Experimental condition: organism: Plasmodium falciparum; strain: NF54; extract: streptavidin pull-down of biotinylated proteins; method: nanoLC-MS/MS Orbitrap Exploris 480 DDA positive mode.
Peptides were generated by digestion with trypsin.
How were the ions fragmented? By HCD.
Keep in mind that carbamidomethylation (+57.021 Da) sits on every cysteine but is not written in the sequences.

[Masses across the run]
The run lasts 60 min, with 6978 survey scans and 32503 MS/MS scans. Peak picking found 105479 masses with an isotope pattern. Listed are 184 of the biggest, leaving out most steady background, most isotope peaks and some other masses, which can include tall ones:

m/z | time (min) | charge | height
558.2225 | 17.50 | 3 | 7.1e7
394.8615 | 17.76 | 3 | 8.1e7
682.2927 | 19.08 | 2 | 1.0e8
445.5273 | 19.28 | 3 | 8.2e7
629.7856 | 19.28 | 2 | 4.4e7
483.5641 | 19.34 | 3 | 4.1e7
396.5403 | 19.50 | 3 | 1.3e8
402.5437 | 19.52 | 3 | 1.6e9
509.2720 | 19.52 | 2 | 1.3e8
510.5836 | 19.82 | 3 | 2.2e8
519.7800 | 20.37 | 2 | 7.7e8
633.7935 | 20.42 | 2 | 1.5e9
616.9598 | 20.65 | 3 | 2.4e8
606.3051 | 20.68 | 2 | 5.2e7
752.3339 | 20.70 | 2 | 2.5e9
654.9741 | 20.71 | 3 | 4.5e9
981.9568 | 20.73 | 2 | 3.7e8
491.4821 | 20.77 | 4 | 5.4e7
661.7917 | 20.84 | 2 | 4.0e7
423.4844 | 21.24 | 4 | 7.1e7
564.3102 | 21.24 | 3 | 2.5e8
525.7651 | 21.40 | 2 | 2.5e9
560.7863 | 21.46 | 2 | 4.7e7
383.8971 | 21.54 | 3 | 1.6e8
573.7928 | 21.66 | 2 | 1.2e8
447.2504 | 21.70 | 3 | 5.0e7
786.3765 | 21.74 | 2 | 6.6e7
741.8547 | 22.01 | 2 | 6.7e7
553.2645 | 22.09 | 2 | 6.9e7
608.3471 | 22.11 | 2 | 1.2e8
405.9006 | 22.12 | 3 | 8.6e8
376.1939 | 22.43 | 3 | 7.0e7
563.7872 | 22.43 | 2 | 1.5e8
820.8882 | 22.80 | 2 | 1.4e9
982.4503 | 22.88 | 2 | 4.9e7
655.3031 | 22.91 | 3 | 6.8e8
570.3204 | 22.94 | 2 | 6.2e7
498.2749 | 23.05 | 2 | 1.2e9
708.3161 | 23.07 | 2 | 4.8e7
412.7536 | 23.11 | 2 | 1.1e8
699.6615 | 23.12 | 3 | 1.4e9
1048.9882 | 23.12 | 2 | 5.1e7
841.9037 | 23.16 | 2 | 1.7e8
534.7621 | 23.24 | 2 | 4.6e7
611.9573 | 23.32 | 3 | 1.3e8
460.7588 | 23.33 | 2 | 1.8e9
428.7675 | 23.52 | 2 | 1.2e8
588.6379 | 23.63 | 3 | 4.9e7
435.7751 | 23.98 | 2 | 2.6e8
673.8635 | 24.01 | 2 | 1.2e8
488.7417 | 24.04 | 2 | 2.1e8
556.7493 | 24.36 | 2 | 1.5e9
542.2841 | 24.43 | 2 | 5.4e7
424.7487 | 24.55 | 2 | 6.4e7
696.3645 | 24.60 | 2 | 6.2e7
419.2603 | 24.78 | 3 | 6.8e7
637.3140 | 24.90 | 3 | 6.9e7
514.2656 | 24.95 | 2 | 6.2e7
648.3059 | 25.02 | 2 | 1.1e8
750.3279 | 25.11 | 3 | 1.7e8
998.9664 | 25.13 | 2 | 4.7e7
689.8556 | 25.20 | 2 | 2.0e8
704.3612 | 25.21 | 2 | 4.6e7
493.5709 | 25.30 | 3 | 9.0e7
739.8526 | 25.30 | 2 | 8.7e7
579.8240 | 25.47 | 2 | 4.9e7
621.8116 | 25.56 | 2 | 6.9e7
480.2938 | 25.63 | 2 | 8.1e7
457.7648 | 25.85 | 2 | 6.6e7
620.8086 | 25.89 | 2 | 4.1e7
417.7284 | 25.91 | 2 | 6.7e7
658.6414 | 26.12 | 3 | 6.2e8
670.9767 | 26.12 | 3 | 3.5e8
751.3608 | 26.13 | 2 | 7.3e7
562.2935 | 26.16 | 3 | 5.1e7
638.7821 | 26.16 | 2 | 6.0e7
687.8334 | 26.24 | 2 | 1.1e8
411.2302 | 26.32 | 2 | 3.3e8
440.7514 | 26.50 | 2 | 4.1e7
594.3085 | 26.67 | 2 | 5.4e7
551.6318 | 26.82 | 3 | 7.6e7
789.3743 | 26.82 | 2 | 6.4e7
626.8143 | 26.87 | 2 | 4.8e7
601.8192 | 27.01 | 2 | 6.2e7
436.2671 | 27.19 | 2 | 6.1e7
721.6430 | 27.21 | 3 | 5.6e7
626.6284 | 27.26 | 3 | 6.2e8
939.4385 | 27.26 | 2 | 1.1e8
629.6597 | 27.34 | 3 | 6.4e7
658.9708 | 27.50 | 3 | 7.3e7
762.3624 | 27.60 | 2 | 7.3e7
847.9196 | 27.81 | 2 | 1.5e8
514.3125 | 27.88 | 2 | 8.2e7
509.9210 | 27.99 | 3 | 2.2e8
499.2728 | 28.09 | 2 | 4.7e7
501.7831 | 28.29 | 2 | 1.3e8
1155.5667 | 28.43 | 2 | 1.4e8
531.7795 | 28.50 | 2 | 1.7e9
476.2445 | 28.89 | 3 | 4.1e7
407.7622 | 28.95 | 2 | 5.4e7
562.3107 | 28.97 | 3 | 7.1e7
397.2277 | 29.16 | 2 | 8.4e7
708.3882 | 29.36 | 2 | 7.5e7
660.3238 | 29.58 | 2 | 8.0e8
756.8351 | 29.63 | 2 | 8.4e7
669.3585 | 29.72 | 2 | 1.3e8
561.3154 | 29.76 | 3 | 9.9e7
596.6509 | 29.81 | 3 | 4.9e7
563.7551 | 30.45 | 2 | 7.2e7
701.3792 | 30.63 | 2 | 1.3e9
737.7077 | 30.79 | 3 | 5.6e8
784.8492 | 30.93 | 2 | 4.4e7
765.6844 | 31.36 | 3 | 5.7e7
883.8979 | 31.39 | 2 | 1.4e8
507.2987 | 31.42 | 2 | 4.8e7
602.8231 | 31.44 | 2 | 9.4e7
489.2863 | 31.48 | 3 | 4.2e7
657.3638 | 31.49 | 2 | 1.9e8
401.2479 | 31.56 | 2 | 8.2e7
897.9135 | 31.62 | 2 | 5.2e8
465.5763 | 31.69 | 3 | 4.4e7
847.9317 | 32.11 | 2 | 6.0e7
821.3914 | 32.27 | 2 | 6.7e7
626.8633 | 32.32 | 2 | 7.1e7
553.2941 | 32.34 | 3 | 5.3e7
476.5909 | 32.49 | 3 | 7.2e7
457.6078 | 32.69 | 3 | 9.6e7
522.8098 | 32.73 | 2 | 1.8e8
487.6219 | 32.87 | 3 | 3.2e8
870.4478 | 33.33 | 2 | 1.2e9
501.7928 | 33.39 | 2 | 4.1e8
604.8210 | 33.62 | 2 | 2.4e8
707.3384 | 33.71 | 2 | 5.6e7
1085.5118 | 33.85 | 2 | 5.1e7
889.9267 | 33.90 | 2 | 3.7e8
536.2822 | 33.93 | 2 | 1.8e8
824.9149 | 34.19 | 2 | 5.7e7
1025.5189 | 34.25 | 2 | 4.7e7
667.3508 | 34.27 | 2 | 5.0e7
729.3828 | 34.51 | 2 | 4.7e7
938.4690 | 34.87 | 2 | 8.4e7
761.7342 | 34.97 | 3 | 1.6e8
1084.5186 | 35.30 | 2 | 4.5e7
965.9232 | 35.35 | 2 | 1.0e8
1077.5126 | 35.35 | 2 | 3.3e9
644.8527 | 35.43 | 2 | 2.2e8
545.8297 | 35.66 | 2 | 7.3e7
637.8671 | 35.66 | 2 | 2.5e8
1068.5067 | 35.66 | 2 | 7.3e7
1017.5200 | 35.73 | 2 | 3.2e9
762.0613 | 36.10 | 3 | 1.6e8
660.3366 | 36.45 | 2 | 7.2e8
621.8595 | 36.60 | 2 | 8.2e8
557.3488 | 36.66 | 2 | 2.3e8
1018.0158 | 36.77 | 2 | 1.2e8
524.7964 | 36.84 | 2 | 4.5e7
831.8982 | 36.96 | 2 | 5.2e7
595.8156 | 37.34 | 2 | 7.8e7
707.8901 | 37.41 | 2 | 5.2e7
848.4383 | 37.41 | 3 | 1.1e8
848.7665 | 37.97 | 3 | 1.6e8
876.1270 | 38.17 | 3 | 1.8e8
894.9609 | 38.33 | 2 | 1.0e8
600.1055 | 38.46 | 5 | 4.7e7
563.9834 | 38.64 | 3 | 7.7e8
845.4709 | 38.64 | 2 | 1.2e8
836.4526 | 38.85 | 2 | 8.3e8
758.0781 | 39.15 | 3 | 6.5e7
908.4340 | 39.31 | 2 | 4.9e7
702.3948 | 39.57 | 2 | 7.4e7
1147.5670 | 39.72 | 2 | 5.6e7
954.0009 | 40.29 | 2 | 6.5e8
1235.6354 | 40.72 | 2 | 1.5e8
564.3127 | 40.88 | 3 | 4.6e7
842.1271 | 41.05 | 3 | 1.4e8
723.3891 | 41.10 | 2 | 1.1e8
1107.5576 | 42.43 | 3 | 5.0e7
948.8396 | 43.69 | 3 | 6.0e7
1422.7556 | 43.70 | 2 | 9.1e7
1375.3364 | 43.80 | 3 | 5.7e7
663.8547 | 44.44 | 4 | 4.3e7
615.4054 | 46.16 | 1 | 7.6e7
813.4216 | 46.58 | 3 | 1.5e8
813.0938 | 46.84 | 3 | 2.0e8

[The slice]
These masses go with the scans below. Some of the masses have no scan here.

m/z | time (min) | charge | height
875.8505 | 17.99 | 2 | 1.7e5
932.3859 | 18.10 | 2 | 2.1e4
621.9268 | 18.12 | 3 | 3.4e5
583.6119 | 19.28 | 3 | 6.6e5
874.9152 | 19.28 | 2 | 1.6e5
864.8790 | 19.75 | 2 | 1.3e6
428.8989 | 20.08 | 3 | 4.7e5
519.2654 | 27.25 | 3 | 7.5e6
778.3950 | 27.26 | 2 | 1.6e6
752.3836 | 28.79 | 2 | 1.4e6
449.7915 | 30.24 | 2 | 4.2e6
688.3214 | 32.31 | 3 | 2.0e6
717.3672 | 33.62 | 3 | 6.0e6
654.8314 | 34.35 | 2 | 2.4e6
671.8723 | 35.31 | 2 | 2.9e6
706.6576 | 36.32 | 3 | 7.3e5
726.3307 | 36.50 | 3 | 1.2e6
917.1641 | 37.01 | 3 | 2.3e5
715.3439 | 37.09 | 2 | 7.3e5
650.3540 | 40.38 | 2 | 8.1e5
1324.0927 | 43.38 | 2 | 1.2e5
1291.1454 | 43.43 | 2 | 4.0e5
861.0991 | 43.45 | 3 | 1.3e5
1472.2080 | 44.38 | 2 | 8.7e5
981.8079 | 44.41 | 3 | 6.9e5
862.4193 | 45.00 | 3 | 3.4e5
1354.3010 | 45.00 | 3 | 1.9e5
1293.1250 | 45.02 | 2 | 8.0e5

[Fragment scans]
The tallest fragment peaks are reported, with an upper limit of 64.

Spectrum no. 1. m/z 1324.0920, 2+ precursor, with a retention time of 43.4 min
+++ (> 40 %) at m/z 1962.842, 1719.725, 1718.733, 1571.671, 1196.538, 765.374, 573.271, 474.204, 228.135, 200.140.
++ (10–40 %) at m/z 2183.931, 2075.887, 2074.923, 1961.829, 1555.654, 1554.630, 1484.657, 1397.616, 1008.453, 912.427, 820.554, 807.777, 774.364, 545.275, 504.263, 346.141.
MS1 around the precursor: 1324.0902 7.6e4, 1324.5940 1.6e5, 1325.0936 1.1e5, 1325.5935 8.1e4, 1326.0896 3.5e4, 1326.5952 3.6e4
Candidates, best first: {"NIMDVLNEFSSSNGMNENFDELK": 0.99}
Peak identities:
m/z 200.140: a2
m/z 228.135: b2
m/z 474.204: b4
m/z 504.263: y4
m/z 545.275: a5
m/z 573.271: b5
m/z 765.374: y6
m/z 912.427: b8-NH3
m/z 1008.453: y8
m/z 1196.538: y10
m/z 1397.616: y12
m/z 1484.657: y13
m/z 1554.630: y14-NH3
m/z 1571.671: y14
m/z 1718.733: y15
m/z 1719.725: y15 iso1
m/z 1961.829: y17
m/z 1962.842: y17 iso1
m/z 2074.923: y18

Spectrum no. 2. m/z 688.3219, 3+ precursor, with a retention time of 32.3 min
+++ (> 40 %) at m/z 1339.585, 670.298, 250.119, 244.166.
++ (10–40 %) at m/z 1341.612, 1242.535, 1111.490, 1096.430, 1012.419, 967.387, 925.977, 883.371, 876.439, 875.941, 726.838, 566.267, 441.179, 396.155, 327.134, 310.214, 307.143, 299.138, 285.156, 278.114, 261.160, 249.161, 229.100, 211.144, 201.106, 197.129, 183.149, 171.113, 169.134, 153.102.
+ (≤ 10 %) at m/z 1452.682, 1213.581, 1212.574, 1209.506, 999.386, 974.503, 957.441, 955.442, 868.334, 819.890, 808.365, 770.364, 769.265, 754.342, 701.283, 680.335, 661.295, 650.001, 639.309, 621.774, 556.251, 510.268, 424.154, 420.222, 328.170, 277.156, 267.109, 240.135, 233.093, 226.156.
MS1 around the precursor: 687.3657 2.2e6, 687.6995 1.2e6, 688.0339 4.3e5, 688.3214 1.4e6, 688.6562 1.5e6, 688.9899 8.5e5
Candidates, best first: {"GLNYYLPMVEEDEHEPK": 0.99}
Peak identities:
m/z 153.102: b2-H2O
m/z 171.113: b2
m/z 183.149: int LP-CO
m/z 201.106: int PM-CO
m/z 211.144: int LP
m/z 226.156: y2-H2O
m/z 229.100: int PM
m/z 244.166: y2
m/z 249.161: int YL-CO
m/z 250.119: int NY-CO
m/z 267.109: int EH
m/z 277.156: int YL
m/z 278.114: int NY
m/z 285.156: b3
m/z 299.138: int YY-CO
m/z 327.134: int YY
m/z 328.170: int PMV
m/z 396.155: int EHE
m/z 441.179: int NYY
m/z 510.268: y4
m/z 556.251: y9++
m/z 621.774: y10++
m/z 639.309: y5
m/z 661.295: y11-H2O++
m/z 670.298: y11++
m/z 701.283: int PMVEED
m/z 726.838: y12++
m/z 754.342: y6
m/z 808.365: y13++
m/z 883.371: y7
m/z 1012.419: y8
m/z 1111.490: y9
m/z 1242.535: y10
m/z 1339.585: y11
m/z 1452.682: y12

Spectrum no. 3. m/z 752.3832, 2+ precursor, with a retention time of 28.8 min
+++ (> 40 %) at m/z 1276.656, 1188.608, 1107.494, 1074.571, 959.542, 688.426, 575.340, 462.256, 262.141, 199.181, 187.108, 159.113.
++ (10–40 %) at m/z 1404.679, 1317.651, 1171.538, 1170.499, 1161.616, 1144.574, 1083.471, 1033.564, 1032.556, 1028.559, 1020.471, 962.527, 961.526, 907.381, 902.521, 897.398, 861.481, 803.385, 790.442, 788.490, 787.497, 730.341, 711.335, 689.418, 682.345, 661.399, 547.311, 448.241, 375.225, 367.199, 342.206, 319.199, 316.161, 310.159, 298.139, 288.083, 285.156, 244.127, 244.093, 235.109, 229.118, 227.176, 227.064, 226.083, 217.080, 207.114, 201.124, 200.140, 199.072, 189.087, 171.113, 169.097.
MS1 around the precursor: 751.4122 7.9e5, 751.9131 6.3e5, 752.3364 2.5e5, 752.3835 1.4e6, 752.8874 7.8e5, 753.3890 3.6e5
Candidates, best first: {"VSENN(+0.98)GDVILSIDK": 0.98}
Peak identities:
m/z 159.113: a2
m/z 169.097: b2-H2O
m/z 187.108: b2
m/z 199.181: int IL-CO
m/z 201.124: int LS
m/z 226.083: int EN-H2O
m/z 227.176: int IL
m/z 229.118: int ID
m/z 244.093: int EN
m/z 244.127: y2-H2O
m/z 262.141: y2
m/z 288.083: int N(+0.98)GD
m/z 298.139: b3-H2O
m/z 375.225: y3
m/z 462.256: y4
m/z 575.340: y5
m/z 688.426: y6
m/z 787.497: y7
m/z 902.521: y8
m/z 959.542: y9
m/z 1074.571: y10
m/z 1188.608: y11
m/z 1317.651: y12
m/z 1404.679: y13

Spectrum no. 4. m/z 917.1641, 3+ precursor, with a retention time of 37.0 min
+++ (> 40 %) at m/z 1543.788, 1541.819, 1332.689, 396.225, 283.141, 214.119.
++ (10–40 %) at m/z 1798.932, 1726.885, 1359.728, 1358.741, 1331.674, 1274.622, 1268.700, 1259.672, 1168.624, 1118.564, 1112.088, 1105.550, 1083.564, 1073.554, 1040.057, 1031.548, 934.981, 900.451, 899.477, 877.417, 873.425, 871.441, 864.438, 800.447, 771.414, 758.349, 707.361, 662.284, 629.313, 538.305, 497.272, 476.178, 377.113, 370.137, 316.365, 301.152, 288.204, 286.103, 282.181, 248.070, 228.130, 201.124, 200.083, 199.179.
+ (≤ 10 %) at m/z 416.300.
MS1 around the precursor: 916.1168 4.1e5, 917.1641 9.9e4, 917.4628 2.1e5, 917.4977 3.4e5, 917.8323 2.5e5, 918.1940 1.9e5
Candidates, best first: {"NVSIIGSPLAAGQPLGGVQLACDDLRK": 0.99}
Peak identities:
m/z 201.124: int SI
m/z 214.119: b2
m/z 282.181: int PLA
m/z 283.141: b3-H2O
m/z 301.152: b3
m/z 396.225: b4-H2O
m/z 416.300: y3
m/z 629.313: y5-NH3
m/z 771.414: y14++
m/z 877.417: y7
m/z 899.477: y17++
m/z 934.981: y18++
m/z 1031.548: y20-NH3++
m/z 1040.057: y20++
m/z 1083.564: y21++
m/z 1112.088: y22++
m/z 1118.564: y9
m/z 1168.624: y23++
m/z 1259.672: y25-H2O++
m/z 1268.700: y25++
m/z 1331.674: y12
m/z 1332.689: y12 iso1
m/z 1541.819: y14
m/z 1726.885: y16

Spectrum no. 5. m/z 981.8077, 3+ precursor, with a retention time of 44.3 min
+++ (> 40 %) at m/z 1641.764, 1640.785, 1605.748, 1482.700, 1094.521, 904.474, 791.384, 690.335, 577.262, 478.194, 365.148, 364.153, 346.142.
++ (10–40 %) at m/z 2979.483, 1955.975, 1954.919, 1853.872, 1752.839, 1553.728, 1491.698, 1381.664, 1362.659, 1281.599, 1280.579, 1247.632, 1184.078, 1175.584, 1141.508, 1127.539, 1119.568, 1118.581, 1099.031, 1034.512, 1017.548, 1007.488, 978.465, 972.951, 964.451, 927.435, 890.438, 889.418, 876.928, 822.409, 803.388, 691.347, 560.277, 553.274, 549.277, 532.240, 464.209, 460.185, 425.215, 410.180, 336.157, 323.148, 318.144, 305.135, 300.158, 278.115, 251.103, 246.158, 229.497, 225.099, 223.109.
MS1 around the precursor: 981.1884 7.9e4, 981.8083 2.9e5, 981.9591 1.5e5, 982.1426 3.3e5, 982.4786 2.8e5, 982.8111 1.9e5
Candidates, best first: {"(+42.01)-ASYNVLGELTTFNEDETIITHQYSR": 0.99}
Peak identities:
m/z 223.109: int SY-CO
m/z 251.103: int SY
m/z 278.115: int YN
m/z 300.158: int LGE
m/z 336.157: a3
m/z 346.142: b3-H2O
m/z 364.153: b3
m/z 365.148: int SYN
m/z 425.215: y3
m/z 460.185: b4-H2O
m/z 478.194: b4
m/z 553.274: y4
m/z 577.262: b5
m/z 690.335: b6
m/z 791.384: y6
m/z 803.388: y13++
m/z 876.928: y14++
m/z 904.474: y7
m/z 927.435: y15++
m/z 1017.548: y8
m/z 1034.512: y17++
m/z 1099.031: y18++
m/z 1118.581: y9
m/z 1127.539: y19++
m/z 1175.584: y20-NH3++
m/z 1184.078: y20++
m/z 1247.632: y10
m/z 1362.659: y11
m/z 1491.698: y12
m/z 1605.748: y13
m/z 1752.839: y14
m/z 1853.872: y15
m/z 1954.919: y16
Likely co-fragmented peptide: NAHSATTWSGQYVGGAEAR/2 at m/z 981.96, with y2 246.158, b3 323.148, b4 410.180, y6 560.277, y8 822.409, y10 1007.488, y11 1094.521, b11 1141.508, y14 1482.700, y15 1553.728

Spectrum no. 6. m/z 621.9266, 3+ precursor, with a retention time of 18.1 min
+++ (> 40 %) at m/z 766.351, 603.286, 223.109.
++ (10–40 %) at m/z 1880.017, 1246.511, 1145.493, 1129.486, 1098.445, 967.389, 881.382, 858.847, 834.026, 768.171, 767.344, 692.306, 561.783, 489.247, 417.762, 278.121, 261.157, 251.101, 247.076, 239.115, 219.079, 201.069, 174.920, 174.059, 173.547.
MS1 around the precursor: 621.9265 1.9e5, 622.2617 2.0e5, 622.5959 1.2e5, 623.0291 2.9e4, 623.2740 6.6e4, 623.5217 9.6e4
Candidates, best first: {"MDAYHTTYDYNNNNK": 0.99}
Peak identities:
m/z 219.079: a2
m/z 247.076: b2
m/z 261.157: y2
m/z 489.247: y4
m/z 603.286: y5
m/z 692.306: y11++
m/z 766.351: y6
m/z 881.382: y7
m/z 1145.493: y9

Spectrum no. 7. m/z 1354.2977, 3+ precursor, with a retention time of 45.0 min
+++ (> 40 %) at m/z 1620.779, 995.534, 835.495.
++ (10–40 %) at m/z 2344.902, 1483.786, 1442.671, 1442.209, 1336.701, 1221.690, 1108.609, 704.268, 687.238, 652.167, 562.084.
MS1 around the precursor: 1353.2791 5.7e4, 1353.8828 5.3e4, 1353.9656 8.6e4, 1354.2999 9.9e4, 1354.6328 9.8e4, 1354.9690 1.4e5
Candidates, best first: {"ENNNSYVNQDGN(+0.98)NTEQHQVDYIFDILCPTYITLK": 0.15, "ENNNSYVNQDGNN(+0.98)TEQHQVDYIFDILCPTYITLK": 0.15, "ENNNSYVNQDGNNTEQHQVDYIFDILCPTYITLK at M+1": 0.15, "something else": 0.55}
A deamidated peptide is hard to tell from a heavier isotope of the unmodified one.
Peak identities (first sequence):
m/z 704.268: b6-H2O
m/z 835.495: y7
m/z 995.534: y8
m/z 1108.609: y9
m/z 1221.690: y10
m/z 1336.701: y11
m/z 1442.209: y24++
m/z 1483.786: y12
m/z 1620.779: y27++

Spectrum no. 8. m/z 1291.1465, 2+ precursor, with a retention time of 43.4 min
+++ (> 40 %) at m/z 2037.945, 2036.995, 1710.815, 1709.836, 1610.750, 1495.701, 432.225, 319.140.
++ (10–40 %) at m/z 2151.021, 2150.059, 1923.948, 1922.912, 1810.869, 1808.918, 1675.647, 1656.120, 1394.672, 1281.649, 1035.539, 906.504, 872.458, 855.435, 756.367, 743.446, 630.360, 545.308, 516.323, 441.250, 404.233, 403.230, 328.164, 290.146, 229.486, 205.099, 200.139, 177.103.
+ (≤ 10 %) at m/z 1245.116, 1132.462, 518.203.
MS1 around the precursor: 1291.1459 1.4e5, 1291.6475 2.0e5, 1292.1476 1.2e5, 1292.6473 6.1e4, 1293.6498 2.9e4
Candidates, best first: {"GFNIINNVVDTNNMEYINLIDR": 0.99}
Peak identities:
m/z 177.103: a2
m/z 205.099: b2
m/z 290.146: y2
m/z 319.140: b3
m/z 328.164: int NNV
m/z 403.230: y3
m/z 404.233: a4
m/z 432.225: b4
m/z 516.323: y4
m/z 545.308: b5
m/z 630.360: y5
m/z 743.446: y6
m/z 756.367: b7-NH3
m/z 855.435: b8-NH3
m/z 872.458: b8
m/z 906.504: y7
m/z 1035.539: y8
m/z 1394.672: y11
m/z 1495.701: y12
m/z 1610.750: y13
m/z 1709.836: y14
m/z 1808.918: y15
m/z 1922.912: y16
m/z 2036.995: y17
m/z 2150.059: y18

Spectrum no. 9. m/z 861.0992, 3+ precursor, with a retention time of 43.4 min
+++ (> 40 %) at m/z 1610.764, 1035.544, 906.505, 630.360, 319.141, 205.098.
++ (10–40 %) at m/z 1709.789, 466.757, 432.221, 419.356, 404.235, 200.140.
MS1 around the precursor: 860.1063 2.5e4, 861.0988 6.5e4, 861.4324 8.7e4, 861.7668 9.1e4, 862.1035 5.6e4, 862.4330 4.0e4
Same neutral mass as scan 8, at another charge and at about the same time. Recurring here: that scan's b2, b3, b4, y5, y7, y8 and y13.
Candidates, best first: {"GFNIINNVVDTNNMEYINLIDR": 0.90}
Peak identities:
m/z 205.098: b2
m/z 319.141: b3
m/z 432.221: b4
m/z 630.360: y5
m/z 906.505: y7
m/z 1035.544: y8
m/z 1610.764: y13
m/z 1709.789: y14

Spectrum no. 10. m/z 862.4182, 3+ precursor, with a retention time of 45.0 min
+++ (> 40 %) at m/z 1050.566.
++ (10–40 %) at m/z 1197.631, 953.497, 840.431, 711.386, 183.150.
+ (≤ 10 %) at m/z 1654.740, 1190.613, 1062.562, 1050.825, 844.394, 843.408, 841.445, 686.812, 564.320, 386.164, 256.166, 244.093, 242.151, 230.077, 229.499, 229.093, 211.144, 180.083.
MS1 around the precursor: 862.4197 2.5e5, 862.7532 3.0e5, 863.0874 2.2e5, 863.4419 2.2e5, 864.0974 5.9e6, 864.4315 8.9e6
Candidates, best first: {"AAIQNMDVESTNNFPLEFFIER": 0.90}
Peak identities:
m/z 183.150: int PL-CO
m/z 211.144: int PL
m/z 229.093: int NN
m/z 242.151: int IQ
m/z 256.166: b3
m/z 564.320: y4
m/z 711.386: y5
m/z 840.431: y6
m/z 843.408: b8
m/z 1050.566: y8
m/z 1197.631: y9

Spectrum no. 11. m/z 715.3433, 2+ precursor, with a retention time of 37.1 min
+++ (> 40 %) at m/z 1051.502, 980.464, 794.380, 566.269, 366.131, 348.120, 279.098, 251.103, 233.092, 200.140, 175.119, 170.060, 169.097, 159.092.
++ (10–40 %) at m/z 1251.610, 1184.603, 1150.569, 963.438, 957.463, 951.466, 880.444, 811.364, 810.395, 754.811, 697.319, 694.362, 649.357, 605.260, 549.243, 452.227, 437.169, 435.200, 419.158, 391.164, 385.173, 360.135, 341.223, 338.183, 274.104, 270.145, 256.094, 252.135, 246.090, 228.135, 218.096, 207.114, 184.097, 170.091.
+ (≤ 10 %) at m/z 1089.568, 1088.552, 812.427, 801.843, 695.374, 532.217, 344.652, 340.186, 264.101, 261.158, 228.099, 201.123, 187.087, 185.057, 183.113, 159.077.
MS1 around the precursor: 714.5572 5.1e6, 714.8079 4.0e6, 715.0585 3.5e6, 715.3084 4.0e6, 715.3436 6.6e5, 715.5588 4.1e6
Candidates, best first: {"NMNLFIFSSDNK": 0.90}
Peak identities:
m/z 218.096: a2
m/z 246.090: b2
m/z 261.158: y2
m/z 360.135: b3
m/z 697.319: y6
m/z 810.395: y7
m/z 880.444: b7
m/z 957.463: y8
m/z 1184.603: y10

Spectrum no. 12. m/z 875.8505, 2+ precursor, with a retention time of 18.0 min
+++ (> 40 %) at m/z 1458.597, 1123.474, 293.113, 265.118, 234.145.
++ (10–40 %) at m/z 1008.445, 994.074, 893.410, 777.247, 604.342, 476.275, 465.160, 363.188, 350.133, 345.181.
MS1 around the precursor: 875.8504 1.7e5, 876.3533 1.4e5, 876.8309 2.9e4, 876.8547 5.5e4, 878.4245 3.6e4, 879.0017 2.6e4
Candidates, best first: {"YEGDYDDSSDGAIESK": 0.99}
Peak identities:
m/z 234.145: y2
m/z 265.118: a2
m/z 293.113: b2
m/z 345.181: y3-H2O
m/z 350.133: b3
m/z 363.188: y3
m/z 465.160: b4
m/z 476.275: y4
m/z 604.342: y6
m/z 893.410: y9
m/z 1008.445: y10
m/z 1123.474: y11
m/z 1458.597: y14

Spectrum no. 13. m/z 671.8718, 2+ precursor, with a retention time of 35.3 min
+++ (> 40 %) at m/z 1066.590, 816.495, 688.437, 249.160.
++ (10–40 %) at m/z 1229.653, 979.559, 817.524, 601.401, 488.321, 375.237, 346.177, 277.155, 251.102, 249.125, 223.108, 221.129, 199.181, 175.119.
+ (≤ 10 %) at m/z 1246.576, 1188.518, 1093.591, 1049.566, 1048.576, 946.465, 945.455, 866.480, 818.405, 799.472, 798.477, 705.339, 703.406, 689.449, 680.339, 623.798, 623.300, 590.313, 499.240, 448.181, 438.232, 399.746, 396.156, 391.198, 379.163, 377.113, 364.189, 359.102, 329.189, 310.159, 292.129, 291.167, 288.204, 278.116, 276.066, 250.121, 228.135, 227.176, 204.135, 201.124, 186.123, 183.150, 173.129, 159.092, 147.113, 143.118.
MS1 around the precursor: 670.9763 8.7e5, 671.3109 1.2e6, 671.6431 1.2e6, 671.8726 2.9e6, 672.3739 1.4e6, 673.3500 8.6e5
Candidates, best first: {"LYSYQSILSLR": 0.99}
Peak identities:
m/z 173.129: int SI-CO
m/z 175.119: y1
m/z 201.124: int SI
m/z 223.108: int YS-CO
m/z 249.160: a2
m/z 251.102: int YS
m/z 277.155: b2
m/z 288.204: y2
m/z 292.129: int YQ
m/z 346.177: b3-H2O
m/z 364.189: b3
m/z 375.237: y3
m/z 379.163: int SYQ
m/z 399.746: y7-H2O++
m/z 488.321: y4
m/z 601.401: y5
m/z 688.437: y6
m/z 798.477: y7-H2O
m/z 799.472: y7-NH3
m/z 816.495: y7
m/z 979.559: y8
m/z 1048.576: y9-H2O
m/z 1049.566: y9-NH3
m/z 1066.590: y9
m/z 1229.653: y10
Likely co-fragmented peptide: IICDTYGGWGAHGGGAFSGK/3 at m/z 670.98, with y1 147.113, y2 204.135, b2 227.176, y3 291.167, y4 438.232, y8 680.339, y11 945.455

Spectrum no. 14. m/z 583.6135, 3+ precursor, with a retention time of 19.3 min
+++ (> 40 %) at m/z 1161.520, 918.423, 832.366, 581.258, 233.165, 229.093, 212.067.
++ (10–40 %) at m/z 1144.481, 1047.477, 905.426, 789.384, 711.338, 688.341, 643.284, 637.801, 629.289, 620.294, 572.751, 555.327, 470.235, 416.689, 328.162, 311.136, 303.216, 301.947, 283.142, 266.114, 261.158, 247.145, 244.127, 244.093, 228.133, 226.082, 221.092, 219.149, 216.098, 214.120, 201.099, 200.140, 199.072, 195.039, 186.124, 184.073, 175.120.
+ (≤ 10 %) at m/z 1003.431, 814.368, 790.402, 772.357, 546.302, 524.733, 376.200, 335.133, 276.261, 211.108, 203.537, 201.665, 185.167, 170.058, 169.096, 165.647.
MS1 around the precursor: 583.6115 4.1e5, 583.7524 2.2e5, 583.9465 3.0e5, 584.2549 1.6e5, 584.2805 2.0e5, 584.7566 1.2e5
Candidates, best first: {"NNVFINEENENEKR": 0.99}
Peak identities:
m/z 175.120: y1
m/z 186.124: int NV-CO
m/z 200.140: int IN-CO
m/z 201.099: a2
m/z 212.067: b2-NH3
m/z 214.120: int NV
m/z 216.098: int NE-CO
m/z 219.149: int VF-CO
m/z 226.082: int NE-H2O
m/z 228.133: int IN
m/z 229.093: b2
m/z 233.165: int FI-CO
m/z 244.093: int NE
m/z 247.145: int VF
m/z 261.158: int FI
m/z 303.216: y2
m/z 311.136: b3-NH3
m/z 328.162: b3
m/z 546.302: y4
m/z 572.751: y9-NH3++
m/z 581.258: y9++
m/z 629.289: y10-NH3++
m/z 637.801: y10++
m/z 711.338: y11++
m/z 772.357: y6-NH3
m/z 789.384: y6
m/z 814.368: b7-NH3
m/z 918.423: y7
m/z 1047.477: y8
m/z 1144.481: y9-NH3
m/z 1161.520: y9
Likely co-fragmented peptide: YGNPDGPGMMK/2 at m/z 583.75, with b2 221.092, b3 335.133, y6 620.294, y8 832.366, y10 1003.431

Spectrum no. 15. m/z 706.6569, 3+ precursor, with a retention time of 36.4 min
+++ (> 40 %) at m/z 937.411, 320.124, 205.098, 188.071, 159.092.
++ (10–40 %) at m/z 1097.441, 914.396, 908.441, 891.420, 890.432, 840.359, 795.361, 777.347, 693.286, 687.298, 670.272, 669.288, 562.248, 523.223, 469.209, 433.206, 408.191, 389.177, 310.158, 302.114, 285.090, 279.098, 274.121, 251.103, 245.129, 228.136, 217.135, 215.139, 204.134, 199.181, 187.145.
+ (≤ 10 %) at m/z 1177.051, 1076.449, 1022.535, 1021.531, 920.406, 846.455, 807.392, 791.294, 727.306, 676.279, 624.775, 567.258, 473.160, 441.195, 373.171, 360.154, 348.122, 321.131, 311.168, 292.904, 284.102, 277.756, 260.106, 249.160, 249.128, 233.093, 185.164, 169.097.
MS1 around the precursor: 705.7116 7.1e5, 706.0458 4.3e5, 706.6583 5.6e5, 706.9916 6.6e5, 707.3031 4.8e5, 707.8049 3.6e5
Candidates, best first: {"DKESSFTILCPFMEGNDK": 0.99}
Peak identities:
m/z 274.121: b5++
m/z 373.171: b3
m/z 389.177: b7-H2O++
m/z 433.206: y4
m/z 469.209: y8++
m/z 562.248: y5
m/z 676.279: int PFMEGN
m/z 693.286: y6
m/z 777.347: b7-H2O
m/z 795.361: b7
m/z 840.359: y7
m/z 890.432: b8-H2O
m/z 891.420: b8-NH3
m/z 908.441: b8
m/z 920.406: b16-NH3++
m/z 937.411: y8
m/z 1021.531: b9
m/z 1022.535: b9 iso1
m/z 1097.441: y9

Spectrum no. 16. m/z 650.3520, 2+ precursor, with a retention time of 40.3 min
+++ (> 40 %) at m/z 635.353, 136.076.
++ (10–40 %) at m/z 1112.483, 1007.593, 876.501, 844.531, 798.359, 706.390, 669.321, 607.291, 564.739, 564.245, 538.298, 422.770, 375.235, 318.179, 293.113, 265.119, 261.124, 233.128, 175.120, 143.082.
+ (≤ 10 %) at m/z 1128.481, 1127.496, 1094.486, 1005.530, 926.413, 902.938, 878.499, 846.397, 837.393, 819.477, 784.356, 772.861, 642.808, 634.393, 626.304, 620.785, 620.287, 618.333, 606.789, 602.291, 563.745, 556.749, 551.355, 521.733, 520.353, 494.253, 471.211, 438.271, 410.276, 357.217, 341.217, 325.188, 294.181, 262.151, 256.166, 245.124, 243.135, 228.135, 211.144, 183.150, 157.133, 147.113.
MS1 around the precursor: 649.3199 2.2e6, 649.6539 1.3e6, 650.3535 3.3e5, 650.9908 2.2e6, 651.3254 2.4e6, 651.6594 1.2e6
Candidates, best first: {"YEYPINILFK": 0.99}
Peak identities:
m/z 136.076: imm(Y)
m/z 147.113: y1
m/z 265.119: a2
m/z 293.113: b2
m/z 294.181: y2
m/z 325.188: int PIN
m/z 341.217: int INI
m/z 422.770: y7++
m/z 438.271: int PINI
m/z 520.353: y4
m/z 551.355: int PINIL
m/z 634.393: y5
m/z 844.531: y7
m/z 1007.593: y8

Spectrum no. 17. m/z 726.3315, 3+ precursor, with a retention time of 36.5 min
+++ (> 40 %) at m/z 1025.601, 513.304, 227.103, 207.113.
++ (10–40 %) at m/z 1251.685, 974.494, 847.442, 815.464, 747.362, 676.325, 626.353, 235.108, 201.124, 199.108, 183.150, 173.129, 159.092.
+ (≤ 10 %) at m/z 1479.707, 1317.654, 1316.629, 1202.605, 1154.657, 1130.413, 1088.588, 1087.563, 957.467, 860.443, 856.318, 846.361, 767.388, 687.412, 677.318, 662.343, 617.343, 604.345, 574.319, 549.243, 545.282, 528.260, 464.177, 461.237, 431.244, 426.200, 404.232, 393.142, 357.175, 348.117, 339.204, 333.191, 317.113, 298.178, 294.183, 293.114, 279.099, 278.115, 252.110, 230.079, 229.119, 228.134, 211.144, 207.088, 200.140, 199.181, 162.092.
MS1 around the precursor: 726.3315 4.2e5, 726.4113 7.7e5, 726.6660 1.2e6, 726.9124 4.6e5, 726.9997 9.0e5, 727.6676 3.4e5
Candidates, best first: {"SFFSDNYNDLNIAMNHFK": 0.99}
Peak identities:
m/z 207.113: a2
m/z 235.108: b2
m/z 294.183: y2
m/z 317.113: int SDN
m/z 393.142: int DNY
m/z 431.244: y3
m/z 464.177: int FSDN
m/z 528.260: y4-NH3
m/z 545.282: y4
m/z 676.325: y5
m/z 747.362: y6
m/z 846.361: y14-NH3++
m/z 860.443: y7
m/z 957.467: y8-NH3
m/z 974.494: y8
m/z 1087.563: y9
m/z 1202.605: y10
m/z 1316.629: y11
m/z 1479.707: y12

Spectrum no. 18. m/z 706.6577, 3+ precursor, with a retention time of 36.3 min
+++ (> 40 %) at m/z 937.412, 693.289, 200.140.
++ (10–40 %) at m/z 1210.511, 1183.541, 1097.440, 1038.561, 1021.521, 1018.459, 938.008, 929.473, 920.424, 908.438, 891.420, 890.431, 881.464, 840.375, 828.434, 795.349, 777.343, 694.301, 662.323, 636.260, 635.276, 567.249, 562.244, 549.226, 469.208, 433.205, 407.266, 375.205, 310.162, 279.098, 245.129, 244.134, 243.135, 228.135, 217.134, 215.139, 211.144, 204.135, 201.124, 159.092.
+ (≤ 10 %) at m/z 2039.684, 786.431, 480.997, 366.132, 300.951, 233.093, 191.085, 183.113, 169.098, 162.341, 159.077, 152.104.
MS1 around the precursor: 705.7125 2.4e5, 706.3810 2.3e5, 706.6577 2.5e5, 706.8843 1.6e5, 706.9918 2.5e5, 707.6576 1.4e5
Same precursor as scan 15 and at about the same time. Recurring here: scan 15's b8, b9, y4, y5, y6, y8, y8++ and y9.
Candidates, best first: {"DKESSFTILCPFMEGNDK": 0.90}
Peak identities:
m/z 215.139: int TI
m/z 217.134: int PF-CO
m/z 245.129: int PF
m/z 433.205: y4
m/z 469.208: y8++
m/z 549.226: y9++
m/z 562.244: y5
m/z 693.289: y6
m/z 694.301: b6
m/z 777.343: b7-H2O
m/z 795.349: b7
m/z 890.431: b8-H2O
m/z 891.420: b8-NH3
m/z 908.438: b8
m/z 937.412: y8
m/z 1021.521: b9
m/z 1097.440: y9
m/z 1210.511: y10

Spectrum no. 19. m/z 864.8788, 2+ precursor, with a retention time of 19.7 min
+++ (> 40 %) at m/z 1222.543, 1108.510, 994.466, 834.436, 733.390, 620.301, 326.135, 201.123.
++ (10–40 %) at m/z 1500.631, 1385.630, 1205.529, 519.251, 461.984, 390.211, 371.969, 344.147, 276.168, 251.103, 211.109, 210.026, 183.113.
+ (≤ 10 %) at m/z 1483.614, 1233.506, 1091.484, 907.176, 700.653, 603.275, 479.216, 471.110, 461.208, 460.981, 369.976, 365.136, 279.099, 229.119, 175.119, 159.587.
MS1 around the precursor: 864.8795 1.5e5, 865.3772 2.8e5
Candidates, best first: {"EVDYNNCTITENTR": 0.99}
Peak identities:
m/z 175.119: y1
m/z 201.123: a2
m/z 211.109: b2-H2O
m/z 229.119: b2
m/z 251.103: int DY-CO
m/z 276.168: y2
m/z 279.099: int DY
m/z 326.135: b3-H2O
m/z 344.147: b3
m/z 390.211: y3
m/z 519.251: y4
m/z 603.275: y5-NH3
m/z 620.301: y5
m/z 733.390: y6
m/z 834.436: y7
m/z 994.466: y8
m/z 1091.484: y9-NH3
m/z 1108.510: y9
m/z 1205.529: y10-NH3
m/z 1222.543: y10
m/z 1385.630: y11
m/z 1483.614: y12-NH3
m/z 1500.631: y12

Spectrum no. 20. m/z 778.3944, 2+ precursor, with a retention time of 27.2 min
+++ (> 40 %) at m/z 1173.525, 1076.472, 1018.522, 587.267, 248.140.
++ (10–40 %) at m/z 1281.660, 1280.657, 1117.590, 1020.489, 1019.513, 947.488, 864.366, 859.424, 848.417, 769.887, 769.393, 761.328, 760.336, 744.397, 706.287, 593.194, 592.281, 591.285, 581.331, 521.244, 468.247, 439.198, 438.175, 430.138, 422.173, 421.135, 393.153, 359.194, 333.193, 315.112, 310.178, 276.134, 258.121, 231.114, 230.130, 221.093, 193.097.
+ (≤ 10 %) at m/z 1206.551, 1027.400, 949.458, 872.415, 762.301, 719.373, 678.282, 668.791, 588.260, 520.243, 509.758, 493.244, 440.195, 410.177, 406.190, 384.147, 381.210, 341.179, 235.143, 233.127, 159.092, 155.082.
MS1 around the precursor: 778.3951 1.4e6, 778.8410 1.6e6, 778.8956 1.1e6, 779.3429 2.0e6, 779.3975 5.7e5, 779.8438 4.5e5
Candidates, best first: {"QFYVAVEKEEWK": 0.99}
Peak identities:
m/z 159.092: imm(W)
m/z 248.140: a2
m/z 258.121: b2-H2O
m/z 276.134: b2
m/z 333.193: y2
m/z 422.173: b3-NH3
m/z 439.198: b3
m/z 521.244: b4-NH3
m/z 591.285: y4
m/z 592.281: b5-NH3
m/z 719.373: y5
m/z 769.393: precursor-H2O++
m/z 769.887: precursor-NH3++
m/z 848.417: y6
m/z 947.488: y7
m/z 1018.522: y8
m/z 1117.590: y9
m/z 1280.657: y10
m/z 1281.660: y10 iso1
Likely co-fragmented peptide: YGYPGCDYISAYK/2 at m/z 778.84, with b2 221.093, y2 310.178, y4 468.247, y5 581.331, y6 744.397, y7 859.424, y9 1076.472, y10 1173.525

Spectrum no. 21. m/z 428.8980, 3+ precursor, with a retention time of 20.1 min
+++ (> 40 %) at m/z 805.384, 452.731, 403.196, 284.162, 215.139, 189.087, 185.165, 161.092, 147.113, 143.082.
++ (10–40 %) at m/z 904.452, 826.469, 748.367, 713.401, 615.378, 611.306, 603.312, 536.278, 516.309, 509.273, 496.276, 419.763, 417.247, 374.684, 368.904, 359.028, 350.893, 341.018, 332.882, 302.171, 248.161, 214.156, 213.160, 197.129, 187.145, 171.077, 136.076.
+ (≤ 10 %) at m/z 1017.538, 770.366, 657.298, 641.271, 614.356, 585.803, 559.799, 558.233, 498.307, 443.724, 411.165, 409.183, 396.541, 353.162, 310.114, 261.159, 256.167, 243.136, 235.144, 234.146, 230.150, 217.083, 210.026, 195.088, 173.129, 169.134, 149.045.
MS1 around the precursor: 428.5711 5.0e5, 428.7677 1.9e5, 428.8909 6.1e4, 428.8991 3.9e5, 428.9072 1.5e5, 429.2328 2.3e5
Candidates, best first: {"LEDTLSQHITK": 0.90}
Peak identities:
m/z 147.113: y1
m/z 215.139: a2
m/z 230.150: y2-H2O
m/z 243.136: b2
m/z 248.161: y2
m/z 498.307: y4
m/z 713.401: y6
m/z 770.366: b7-NH3
m/z 826.469: y7

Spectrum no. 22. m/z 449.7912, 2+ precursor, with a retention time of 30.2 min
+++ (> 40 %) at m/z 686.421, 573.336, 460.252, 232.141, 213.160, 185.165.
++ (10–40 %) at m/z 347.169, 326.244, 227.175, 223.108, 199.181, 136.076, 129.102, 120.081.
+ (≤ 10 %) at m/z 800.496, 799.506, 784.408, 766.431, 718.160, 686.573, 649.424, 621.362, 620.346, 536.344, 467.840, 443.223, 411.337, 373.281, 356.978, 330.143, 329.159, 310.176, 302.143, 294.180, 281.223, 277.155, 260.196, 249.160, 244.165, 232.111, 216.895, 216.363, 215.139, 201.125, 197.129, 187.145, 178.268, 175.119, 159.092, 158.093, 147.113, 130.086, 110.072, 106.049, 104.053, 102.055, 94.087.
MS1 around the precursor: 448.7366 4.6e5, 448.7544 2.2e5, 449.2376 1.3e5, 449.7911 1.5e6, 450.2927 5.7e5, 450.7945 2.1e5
Candidates, best first: {"VIIILN(+0.98)GR": 0.99}
Peak identities:
m/z 158.093: y1-NH3
m/z 175.119: y1
m/z 185.165: a2
m/z 199.181: int II-CO
m/z 213.160: b2
m/z 227.175: int II
m/z 232.141: y2
m/z 326.244: b3
m/z 329.159: y3-H2O
m/z 330.143: y3-NH3
m/z 347.169: y3
m/z 443.223: y4-NH3
m/z 460.252: y4
m/z 573.336: y5
m/z 649.424: b6-H2O
m/z 686.421: y6
m/z 799.506: y7

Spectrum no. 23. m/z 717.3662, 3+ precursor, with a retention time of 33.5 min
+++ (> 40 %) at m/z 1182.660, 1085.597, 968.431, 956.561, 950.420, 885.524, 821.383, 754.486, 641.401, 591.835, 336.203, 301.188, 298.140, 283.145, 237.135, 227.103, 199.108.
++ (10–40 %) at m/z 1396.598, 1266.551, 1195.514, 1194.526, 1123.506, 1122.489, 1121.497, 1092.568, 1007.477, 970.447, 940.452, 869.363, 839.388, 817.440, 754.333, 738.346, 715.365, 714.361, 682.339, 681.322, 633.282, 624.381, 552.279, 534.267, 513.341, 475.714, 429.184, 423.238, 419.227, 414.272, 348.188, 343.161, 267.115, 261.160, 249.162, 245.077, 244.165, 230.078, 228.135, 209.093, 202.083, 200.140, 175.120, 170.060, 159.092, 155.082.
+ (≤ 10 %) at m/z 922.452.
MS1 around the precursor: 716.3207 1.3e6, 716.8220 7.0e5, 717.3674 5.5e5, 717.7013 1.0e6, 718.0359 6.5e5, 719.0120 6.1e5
Candidates, best first: none found

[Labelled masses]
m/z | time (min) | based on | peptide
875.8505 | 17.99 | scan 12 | YEGDYDDSSDGAIESK
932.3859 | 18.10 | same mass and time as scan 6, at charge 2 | MDAYHTTYDYNNNNK
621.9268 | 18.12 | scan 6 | MDAYHTTYDYNNNNK
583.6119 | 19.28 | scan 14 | NNVFINEENENEKR
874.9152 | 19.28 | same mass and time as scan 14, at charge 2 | NNVFINEENENEKR
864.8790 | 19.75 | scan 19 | EVDYNNCTITENTR
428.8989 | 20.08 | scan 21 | LEDTLSQHITK
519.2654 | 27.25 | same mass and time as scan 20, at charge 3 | QFYVAVEKEEWK
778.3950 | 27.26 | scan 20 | QFYVAVEKEEWK
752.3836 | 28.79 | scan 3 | VSENN(+0.98)GDVILSIDK
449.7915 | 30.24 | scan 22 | VIIILN(+0.98)GR
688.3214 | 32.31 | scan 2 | GLNYYLPMVEEDEHEPK
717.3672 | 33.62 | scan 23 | unlabelled
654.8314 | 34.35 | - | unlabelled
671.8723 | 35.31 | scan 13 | LYSYQSILSLR
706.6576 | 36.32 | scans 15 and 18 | DKESSFTILCPFMEGNDK
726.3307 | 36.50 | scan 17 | SFFSDNYNDLNIAMNHFK
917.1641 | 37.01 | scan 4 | NVSIIGSPLAAGQPLGGVQLACDDLRK
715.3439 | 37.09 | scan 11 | NMNLFIFSSDNK
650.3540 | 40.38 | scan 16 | YEYPINILFK
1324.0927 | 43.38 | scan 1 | NIMDVLNEFSSSNGMNENFDELK
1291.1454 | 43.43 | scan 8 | GFNIINNVVDTNNMEYINLIDR
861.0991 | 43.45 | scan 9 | GFNIINNVVDTNNMEYINLIDR
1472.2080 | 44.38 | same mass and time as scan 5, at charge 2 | (+42.01)-ASYNVLGELTTFNEDETIITHQYSR
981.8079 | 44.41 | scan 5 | (+42.01)-ASYNVLGELTTFNEDETIITHQYSR
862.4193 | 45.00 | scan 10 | AAIQNMDVESTNNFPLEFFIER
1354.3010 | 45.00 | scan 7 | ENNNSYVNQDGN(+0.98)NTEQHQVDYIFDILCPTYITLK (only a guess)
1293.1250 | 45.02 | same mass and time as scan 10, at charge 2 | AAIQNMDVESTNNFPLEFFIER